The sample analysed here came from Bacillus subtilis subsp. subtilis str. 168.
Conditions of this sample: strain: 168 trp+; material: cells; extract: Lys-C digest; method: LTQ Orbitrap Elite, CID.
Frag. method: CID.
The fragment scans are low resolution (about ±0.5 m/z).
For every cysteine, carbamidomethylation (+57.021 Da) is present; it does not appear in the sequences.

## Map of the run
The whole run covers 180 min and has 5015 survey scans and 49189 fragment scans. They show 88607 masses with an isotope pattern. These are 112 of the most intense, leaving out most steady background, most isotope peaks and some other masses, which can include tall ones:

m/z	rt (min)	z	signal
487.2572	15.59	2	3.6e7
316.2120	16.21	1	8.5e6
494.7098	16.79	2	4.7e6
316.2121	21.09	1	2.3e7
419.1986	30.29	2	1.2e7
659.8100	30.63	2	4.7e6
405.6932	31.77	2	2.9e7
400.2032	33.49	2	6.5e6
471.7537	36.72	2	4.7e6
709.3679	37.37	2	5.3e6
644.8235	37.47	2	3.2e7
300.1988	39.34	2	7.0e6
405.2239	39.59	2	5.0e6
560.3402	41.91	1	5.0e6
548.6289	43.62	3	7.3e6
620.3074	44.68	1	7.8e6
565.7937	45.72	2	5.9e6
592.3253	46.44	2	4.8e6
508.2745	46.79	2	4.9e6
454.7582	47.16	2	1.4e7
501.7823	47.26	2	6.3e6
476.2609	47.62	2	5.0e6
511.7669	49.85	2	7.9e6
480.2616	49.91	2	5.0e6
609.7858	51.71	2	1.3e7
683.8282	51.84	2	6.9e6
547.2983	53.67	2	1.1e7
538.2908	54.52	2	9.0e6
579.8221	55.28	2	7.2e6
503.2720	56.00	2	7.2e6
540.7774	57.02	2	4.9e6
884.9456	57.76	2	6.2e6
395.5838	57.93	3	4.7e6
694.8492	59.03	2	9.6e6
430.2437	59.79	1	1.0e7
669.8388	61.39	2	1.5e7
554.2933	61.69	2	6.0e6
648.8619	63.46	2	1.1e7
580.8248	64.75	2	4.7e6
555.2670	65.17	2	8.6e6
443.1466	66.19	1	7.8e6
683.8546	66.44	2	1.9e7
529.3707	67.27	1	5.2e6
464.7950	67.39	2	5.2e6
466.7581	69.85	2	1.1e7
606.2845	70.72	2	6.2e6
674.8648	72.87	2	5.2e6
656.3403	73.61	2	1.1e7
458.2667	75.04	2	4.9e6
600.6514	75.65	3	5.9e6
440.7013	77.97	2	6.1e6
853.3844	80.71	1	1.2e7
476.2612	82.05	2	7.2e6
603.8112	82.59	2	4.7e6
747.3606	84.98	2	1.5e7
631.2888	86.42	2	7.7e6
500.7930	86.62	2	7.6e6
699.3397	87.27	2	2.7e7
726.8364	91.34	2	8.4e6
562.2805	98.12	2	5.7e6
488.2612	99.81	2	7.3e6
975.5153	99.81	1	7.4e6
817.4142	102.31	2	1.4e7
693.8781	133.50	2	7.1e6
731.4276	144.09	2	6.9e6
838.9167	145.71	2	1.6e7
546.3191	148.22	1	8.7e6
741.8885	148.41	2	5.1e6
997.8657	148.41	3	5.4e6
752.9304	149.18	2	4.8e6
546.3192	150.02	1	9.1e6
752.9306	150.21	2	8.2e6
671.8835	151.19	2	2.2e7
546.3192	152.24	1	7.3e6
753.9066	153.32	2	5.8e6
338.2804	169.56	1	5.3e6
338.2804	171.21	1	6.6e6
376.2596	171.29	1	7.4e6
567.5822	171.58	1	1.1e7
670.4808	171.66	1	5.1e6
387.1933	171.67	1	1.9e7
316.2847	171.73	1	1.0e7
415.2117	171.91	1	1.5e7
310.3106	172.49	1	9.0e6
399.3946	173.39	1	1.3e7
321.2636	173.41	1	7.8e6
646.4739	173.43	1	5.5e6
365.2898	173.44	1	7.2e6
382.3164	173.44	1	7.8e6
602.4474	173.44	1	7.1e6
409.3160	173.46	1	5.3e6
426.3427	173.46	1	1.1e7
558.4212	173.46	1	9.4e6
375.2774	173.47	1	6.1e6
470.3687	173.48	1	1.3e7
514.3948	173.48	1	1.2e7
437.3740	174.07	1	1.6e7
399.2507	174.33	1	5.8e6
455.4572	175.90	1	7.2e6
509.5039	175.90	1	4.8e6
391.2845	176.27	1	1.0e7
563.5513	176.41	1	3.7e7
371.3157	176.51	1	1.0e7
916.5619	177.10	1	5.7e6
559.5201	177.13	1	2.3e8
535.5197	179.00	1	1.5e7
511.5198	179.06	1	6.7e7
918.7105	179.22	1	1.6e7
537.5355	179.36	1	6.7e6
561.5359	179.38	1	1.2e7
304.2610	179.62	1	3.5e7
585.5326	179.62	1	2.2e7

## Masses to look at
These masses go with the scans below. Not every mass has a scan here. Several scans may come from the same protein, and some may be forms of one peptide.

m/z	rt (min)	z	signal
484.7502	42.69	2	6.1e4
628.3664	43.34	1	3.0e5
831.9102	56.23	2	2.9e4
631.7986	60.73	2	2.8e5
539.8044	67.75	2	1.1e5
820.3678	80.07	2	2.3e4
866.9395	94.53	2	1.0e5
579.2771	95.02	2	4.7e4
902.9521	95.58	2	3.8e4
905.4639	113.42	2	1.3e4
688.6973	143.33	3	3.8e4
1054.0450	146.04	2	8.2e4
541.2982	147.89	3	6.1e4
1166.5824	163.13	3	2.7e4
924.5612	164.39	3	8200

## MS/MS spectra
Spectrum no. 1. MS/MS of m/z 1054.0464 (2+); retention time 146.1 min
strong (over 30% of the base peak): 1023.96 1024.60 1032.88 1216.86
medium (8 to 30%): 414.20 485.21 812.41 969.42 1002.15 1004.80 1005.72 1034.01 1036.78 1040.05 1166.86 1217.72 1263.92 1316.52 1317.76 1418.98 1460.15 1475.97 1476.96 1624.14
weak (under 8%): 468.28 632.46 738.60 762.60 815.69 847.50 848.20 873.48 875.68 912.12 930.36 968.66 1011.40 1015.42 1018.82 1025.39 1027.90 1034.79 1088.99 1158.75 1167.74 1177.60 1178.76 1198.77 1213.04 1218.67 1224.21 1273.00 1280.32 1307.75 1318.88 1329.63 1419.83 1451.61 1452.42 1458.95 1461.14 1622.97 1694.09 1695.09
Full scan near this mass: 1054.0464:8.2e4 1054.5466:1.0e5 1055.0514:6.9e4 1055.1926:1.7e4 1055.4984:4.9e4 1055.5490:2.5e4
Peaks accounted for: 875.68 y7, 1004.80 y8, 1216.86 y10, 1317.76 y11, 1418.98 y12, 1475.97 y13, 738.60 y13^2+, 1622.97 y14, 812.41 y14^2+, 1694.09 y15, 847.50 y15^2+, 912.12 y16^2+, 968.66 y17^2+, 414.20 b3, 485.21 b4, 632.46 b5, 1198.77 y10-H2O, 1458.95 y13-NH3, 468.28 b4-NH3, 873.48 b8-H2O, 1005.72 y8 13C, 1217.72 y10 13C, 1318.88 y11 13C, 1419.83 y12 13C, 1476.96 y13 13C, 1695.09 y15 13C
Proposed peptide: [Carbamyl]-QIEAFGTTPDELRQLFAK, highly likely
From: Uncharacterized protein YxjG (yxjG, P42318)

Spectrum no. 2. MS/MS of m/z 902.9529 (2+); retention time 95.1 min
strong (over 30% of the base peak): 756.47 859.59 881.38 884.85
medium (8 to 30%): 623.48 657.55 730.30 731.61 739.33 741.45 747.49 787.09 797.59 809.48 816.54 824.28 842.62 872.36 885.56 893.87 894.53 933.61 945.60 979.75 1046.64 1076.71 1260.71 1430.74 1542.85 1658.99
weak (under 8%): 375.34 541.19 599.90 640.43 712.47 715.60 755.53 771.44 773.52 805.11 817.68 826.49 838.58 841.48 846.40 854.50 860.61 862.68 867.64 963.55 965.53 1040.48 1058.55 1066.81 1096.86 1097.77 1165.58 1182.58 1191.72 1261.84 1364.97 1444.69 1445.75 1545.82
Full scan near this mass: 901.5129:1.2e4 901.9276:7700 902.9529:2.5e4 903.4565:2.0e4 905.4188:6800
Peaks accounted for: 747.49 y7, 846.40 y8, 933.61 y9, 1046.64 y10, 1545.82 y15, 773.52 y15^2+, 1058.55 b10, 1658.99 b16, 541.19 b5-H2O, 741.45 b7-H2O, 854.50 b8-H2O, 731.61 a7, 893.87 parent-H2O^2+
Proposed peptide: [Carbamyl]-SEIEGTVISVNQEAASK, less likely
From: Putative efflux system component YknX (yknX, O31710), if the peptide is right

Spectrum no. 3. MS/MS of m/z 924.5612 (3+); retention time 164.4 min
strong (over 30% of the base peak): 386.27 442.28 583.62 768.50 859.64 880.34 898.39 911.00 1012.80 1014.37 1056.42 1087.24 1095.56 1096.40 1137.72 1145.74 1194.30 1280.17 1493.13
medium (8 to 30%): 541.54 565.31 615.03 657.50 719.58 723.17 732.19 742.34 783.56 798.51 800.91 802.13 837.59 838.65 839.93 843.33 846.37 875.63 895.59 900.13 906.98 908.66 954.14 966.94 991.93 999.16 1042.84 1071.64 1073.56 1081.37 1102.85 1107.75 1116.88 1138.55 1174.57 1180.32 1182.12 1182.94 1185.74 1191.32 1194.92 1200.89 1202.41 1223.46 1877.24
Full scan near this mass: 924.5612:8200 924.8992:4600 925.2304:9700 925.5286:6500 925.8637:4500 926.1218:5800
Peaks accounted for: no assignments
Proposed peptide: no confident match

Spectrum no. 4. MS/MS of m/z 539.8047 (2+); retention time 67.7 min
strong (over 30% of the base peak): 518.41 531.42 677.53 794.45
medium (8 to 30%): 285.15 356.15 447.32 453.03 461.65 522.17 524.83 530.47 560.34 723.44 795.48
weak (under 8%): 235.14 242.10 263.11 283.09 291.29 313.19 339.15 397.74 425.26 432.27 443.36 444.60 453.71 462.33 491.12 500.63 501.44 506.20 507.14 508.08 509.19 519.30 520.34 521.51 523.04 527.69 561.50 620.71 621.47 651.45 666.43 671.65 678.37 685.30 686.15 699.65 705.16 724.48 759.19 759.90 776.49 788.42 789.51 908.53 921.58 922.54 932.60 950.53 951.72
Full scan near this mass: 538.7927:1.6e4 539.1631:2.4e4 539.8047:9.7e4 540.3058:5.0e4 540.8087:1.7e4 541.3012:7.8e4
Peaks accounted for: 447.32 y4, 560.34 y5, 723.44 y6, 794.45 y7, 397.74 y7^2+, 922.54 y8, 461.65 y8^2+, 285.15 b2, 356.15 b3, 519.30 b4, 788.42 b6, 932.60 b8, 776.49 y7-H2O, 453.03 y8-H2O^2+, 339.15 b3-NH3, 520.34 b4 13C, 561.50 y5 13C, 724.48 y6 13C, 789.51 b6 13C, 795.48 y7 13C
Proposed peptide: [Carbamyl]-LQAYIRSGK, highly likely
From: Probable L-serine dehydratase, alpha chain (sdaAA, O34607)

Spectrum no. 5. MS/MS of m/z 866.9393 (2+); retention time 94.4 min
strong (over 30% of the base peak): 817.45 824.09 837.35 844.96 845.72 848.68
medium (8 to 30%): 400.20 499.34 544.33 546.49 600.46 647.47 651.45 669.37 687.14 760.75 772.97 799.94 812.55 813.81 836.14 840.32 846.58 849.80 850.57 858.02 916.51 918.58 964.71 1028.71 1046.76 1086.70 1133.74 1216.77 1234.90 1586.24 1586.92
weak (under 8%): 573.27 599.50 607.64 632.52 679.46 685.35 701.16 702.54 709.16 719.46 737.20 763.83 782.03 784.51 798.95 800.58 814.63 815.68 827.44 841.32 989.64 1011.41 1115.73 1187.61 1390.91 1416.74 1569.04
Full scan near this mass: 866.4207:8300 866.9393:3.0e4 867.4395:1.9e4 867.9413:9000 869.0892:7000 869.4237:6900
Peaks accounted for: 546.49 y6, 647.47 y7, 817.45 y9, 918.58 y10, 1046.76 y11, 1133.74 y12, 1234.90 y13, 1390.91 y15, 400.20 b4, 499.34 b5, 600.46 b6, 916.51 b9, 1086.70 b11, 1187.61 b12, 1416.74 b15, 1586.92 b17, 800.58 y9-NH3, 1028.71 y11-H2O, 1115.73 y12-H2O, 669.37 b7-H2O, 687.14 y15-H2O^2+ or b7, 760.75 y16^2+ or y8, 1216.77 y13-H2O or a13, 858.02 parent-H2O^2+
Proposed peptide: [Carbamyl]-GLEGVTSQTGLTGGDAVK, highly likely
From: Probable L-serine dehydratase, alpha chain (sdaAA, O34607)

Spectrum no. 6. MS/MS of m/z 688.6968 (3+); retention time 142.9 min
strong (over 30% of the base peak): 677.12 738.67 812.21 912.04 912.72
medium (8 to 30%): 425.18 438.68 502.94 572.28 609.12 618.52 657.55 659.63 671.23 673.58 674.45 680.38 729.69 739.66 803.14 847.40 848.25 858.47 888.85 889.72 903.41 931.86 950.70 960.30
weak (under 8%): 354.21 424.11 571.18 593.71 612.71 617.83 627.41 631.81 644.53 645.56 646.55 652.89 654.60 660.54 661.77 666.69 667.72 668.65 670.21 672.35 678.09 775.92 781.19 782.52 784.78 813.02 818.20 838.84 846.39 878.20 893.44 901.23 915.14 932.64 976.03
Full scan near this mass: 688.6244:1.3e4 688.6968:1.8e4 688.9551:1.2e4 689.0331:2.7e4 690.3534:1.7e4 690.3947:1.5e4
Against scan 1, the neutral mass is about 43.01 Da lighter. The peaks in common include that scan's y13^2+, y14^2+, y15^2+ and y16^2+.
Peaks accounted for: 502.94 y8^2+, 609.12 y10^2+, 659.63 y11^2+, 738.67 y13^2+, 812.21 y14^2+, 847.40 y15^2+, 912.04 y16^2+, 858.47 y7-NH3, 803.14 y14-H2O^2+, 354.21 b3-NH3, 572.28 b5-NH3, 950.70 b17-H2O^2+
Proposed peptide: QIEAFGTTPDELRQLFAK, almost certain
From: Uncharacterized protein YxjG (yxjG, P42318)

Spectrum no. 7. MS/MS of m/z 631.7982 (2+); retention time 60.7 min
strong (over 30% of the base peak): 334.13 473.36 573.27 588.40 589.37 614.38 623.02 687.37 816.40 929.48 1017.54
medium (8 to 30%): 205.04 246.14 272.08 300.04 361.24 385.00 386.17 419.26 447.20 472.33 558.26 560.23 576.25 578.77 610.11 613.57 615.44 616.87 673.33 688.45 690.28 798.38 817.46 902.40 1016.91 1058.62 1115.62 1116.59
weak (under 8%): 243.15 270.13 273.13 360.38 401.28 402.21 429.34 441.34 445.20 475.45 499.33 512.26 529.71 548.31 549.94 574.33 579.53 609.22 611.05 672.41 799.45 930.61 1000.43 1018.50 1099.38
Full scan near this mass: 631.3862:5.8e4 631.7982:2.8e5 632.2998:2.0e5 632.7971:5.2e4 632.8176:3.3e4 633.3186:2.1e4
Peaks accounted for: 246.14 y2, 361.24 y3, 573.27 y5, 687.37 y6, 816.40 y7, 929.48 y8, 1058.62 y9, 529.71 y9^2+, 1115.62 y10, 205.04 b2, 334.13 b3, 447.20 b4, 576.25 b5, 690.28 b6, 902.40 b8, 1017.54 b9, 1116.59 b10, 798.38 y7-H2O, 429.34 b4-H2O, 672.41 b6-H2O, 673.33 b6-NH3, 1000.43 b9-NH3, 1099.38 b10-NH3, 419.26 a4, 548.31 a5, 558.26 b5-H2O or y10^2+, 623.02 parent-H2O^2+, 574.33 y5 13C, 688.45 y6 13C, 817.46 y7 13C, 930.61 y8 13C, 1018.50 b9 13C
Proposed peptide: FGELENPDDVK, almost certain
From: Uncharacterized protein YxjG (yxjG, P42318)

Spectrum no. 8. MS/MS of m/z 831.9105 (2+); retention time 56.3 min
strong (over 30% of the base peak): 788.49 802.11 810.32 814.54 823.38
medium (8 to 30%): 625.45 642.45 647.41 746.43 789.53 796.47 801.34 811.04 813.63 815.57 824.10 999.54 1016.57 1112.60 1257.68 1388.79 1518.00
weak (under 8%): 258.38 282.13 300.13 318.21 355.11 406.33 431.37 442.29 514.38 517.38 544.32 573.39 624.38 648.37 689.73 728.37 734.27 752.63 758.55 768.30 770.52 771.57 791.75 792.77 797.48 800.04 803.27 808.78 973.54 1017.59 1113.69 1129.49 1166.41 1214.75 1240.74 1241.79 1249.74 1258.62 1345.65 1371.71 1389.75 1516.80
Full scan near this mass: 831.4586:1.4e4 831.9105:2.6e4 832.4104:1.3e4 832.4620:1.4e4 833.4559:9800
Peaks accounted for: 406.33 y3, 647.41 y5, 1249.74 y10, 625.45 y10^2+, 746.43 y12^2+, 1016.57 b8, 1129.49 b9, 1257.68 b10, 1388.79 b11, 1516.80 b12, 999.54 b8-NH3, 1112.60 b9-NH3, 1240.74 b10-NH3, 1371.71 b11-NH3, 823.38 parent-H2O^2+, 648.37 y5 13C, 1017.59 b8 13C, 1113.69 b9-NH3 13C, 1258.62 b10 13C, 1389.75 b11 13C
Proposed peptide: [Carbamyl]-QIESERTELQMQK, highly likely
From: Putative efflux system component YknX (yknX, O31710)

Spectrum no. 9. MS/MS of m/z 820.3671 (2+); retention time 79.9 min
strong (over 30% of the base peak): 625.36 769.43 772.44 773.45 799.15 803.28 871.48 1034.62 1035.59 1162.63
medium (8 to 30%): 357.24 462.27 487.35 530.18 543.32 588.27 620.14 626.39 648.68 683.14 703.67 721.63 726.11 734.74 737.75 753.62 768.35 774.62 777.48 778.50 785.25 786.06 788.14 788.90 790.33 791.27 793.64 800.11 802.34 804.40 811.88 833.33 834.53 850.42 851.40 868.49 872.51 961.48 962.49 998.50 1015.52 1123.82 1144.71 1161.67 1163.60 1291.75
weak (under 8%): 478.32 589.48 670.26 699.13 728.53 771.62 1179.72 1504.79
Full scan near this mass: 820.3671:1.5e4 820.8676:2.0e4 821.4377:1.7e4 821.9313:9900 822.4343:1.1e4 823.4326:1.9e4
Peaks accounted for: 462.27 y4, 625.36 y5, 772.44 y6, 871.48 y7, 1034.62 y8, 1162.63 y9, 1291.75 y10, 703.67 y11^2+, 478.32 b4, 769.43 b6, 868.49 b7, 1015.52 b8, 588.27 b5-H2O, 850.42 b7-H2O, 851.40 b7-NH3, 998.50 b8-NH3, 626.39 y5 13C, 773.45 y6 13C, 872.51 y7 13C, 1035.59 y8 13C, 1163.60 y9 13C
Proposed peptide: FSNEQYVFYEADK, almost certain
From: Putative efflux system component YknX (yknX, O31710)

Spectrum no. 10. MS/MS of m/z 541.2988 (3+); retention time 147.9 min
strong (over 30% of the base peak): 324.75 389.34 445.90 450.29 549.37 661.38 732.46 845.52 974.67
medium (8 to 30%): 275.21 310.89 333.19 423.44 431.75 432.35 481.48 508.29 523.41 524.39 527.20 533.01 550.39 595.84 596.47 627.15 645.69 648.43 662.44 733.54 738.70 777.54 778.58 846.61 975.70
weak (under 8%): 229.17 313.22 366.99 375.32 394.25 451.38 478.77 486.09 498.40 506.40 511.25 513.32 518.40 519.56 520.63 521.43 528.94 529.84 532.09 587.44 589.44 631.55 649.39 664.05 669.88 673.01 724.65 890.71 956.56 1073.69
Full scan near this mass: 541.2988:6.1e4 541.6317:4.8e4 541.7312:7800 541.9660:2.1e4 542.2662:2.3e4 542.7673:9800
Peaks accounted for: 333.19 y2, 432.35 y3, 661.38 y5, 732.46 y6, 366.99 y6^2+, 845.52 y7, 423.44 y7^2+, 974.67 y8, 1073.69 y9, 313.22 b2, 450.29 b3, 549.37 b4, 275.21 b4^2+, 648.43 b5, 324.75 b5^2+, 777.54 b6, 389.34 b6^2+, 890.71 b7, 445.90 b7^2+, 481.48 b8^2+, 595.84 b10^2+, 645.69 b11^2+, 738.70 b12^2+, 956.56 y8-H2O, 478.77 y8-H2O^2+, 521.43 a4, 451.38 b3 13C, 550.39 b4 13C, 649.39 b5 13C, 662.44 y5 13C, 778.58 b6 13C, 846.61 y7 13C, 975.70 y8 13C
Proposed peptide: [Carbamyl]-LRHVVEIANDVWK, more likely than not
From: Uncharacterized protein YxjG (yxjG, P42318), if the peptide is right

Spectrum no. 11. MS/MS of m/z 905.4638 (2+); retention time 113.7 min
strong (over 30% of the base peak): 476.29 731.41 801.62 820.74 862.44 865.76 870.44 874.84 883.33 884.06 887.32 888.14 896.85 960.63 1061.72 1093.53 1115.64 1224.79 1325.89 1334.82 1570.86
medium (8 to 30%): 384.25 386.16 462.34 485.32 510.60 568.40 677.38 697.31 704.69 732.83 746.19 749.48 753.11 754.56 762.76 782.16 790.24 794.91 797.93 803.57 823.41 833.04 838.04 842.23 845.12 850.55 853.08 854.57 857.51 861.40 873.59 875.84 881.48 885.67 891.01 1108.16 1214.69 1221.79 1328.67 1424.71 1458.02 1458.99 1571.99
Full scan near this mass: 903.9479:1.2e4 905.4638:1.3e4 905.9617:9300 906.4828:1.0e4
Peaks accounted for: 476.29 y4, 960.63 y8, 1061.72 y9, 1224.79 y10, 1325.89 y11, 485.32 b5, 749.48 b7, 850.55 b8, 1093.53 b10, 1221.79 b11, 1334.82 b12, 568.40 b6-H2O, 896.85 parent-H2O^2+
Proposed peptide: [Carbamyl]-GTALVTYTNEQLSLEK, more likely than not
From: Putative efflux system component YknX (yknX, O31710), if the peptide is right

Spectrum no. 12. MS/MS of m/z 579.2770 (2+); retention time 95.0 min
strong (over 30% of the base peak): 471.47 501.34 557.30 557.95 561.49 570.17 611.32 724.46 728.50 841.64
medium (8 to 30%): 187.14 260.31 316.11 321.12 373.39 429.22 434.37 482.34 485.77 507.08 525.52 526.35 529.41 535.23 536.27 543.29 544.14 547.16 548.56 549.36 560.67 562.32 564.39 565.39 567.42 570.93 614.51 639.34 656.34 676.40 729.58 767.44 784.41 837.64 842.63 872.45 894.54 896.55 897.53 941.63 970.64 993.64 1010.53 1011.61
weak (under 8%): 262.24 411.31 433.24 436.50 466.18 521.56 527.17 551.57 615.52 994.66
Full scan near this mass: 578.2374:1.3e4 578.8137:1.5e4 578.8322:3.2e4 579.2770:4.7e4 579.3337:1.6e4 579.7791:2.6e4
Peaks accounted for: 262.24 y2, 482.34 y4, 611.32 y5, 724.46 y6, 837.64 y7, 894.54 y8, 321.12 b3, 434.37 b4, 547.16 b5, 676.40 b6, 896.55 b8, 993.64 b9-H2O, 529.41 b5-H2O or y9^2+, 570.17 parent-H2O^2+, 994.66 b9-H2O 13C
Proposed peptide: [Carbamyl]-GYGLIEGYDK, highly likely
From: Cell shape-determining protein MreC (mreC, Q01466)

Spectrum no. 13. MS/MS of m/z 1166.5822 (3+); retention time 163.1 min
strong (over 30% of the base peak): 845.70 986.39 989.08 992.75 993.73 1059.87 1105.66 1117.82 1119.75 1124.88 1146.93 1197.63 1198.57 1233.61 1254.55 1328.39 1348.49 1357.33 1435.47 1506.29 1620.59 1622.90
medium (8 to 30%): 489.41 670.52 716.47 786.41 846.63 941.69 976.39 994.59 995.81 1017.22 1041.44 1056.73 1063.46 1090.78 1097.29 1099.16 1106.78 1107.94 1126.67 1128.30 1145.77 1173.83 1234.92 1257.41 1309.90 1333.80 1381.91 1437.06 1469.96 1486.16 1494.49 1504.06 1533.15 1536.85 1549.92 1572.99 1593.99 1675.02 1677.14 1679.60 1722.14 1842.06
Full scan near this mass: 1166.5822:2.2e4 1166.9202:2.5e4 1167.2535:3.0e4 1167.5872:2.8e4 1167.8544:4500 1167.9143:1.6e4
Peaks accounted for: no assignments
Proposed peptide: unassigned

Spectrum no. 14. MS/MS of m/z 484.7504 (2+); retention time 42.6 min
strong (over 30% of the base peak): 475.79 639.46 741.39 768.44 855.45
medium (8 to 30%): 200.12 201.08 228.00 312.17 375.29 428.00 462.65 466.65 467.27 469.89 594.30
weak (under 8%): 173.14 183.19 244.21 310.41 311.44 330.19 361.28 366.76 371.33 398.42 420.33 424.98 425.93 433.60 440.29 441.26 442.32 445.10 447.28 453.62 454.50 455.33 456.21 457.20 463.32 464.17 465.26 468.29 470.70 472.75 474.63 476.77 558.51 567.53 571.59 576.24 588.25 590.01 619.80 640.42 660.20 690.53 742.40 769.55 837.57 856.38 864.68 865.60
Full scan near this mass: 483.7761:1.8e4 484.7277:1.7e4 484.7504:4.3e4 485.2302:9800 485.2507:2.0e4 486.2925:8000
Peaks accounted for: 361.28 y3, 639.46 y5, 768.44 y6, 855.45 y7, 330.19 b3, 183.19 b2-H2O, 312.17 b3-H2O, 173.14 a2, 475.79 parent-H2O^2+, 640.42 y5 13C, 769.55 y6 13C, 856.38 y7 13C
Proposed peptide: LSEYDTLK, almost certain
From: Putative efflux system component YknX (yknX, O31710)

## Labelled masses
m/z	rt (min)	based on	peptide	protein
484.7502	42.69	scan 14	LSEYDTLK	yknX
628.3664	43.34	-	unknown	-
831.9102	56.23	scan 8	[Carbamyl]-QIESERTELQMQK	yknX
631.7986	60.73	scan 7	FGELENPDDVK	yxjG
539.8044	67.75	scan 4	[Carbamyl]-LQAYIRSGK	sdaAA
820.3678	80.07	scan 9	FSNEQYVFYEADK	yknX
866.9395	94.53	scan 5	[Carbamyl]-GLEGVTSQTGLTGGDAVK	sdaAA
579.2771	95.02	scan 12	[Carbamyl]-GYGLIEGYDK	mreC
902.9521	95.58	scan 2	[Carbamyl]-SEIEGTVISVNQEAASK (only a guess)	yknX, if the peptide is right
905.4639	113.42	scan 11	[Carbamyl]-GTALVTYTNEQLSLEK (uncertain)	yknX, if the peptide is right
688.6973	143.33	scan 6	QIEAFGTTPDELRQLFAK	yxjG
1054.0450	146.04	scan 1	[Carbamyl]-QIEAFGTTPDELRQLFAK	yxjG
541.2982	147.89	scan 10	[Carbamyl]-LRHVVEIANDVWK (uncertain)	yxjG, if the peptide is right
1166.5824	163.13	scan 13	unknown	-
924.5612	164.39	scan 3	unknown	-

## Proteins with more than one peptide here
- Scans 1, 6 and 7: 2 peptides of Uncharacterized protein YxjG (yxjG, P42318). These scans cover residues 214-231 and 315-325 of its 378 residues. Scan 10 may belong here too.
- Scans 4 and 5: 2 peptides of Probable L-serine dehydratase, alpha chain (sdaAA, O34607). These scans cover residues 56-82 of its 300 residues.
- Scans 8, 9 and 14: 3 peptides of Putative efflux system component YknX (yknX, O31710). These scans cover residues 59-71, 146-158 and 225-232 of its 377 residues. Scans 2 and 11 may belong here too.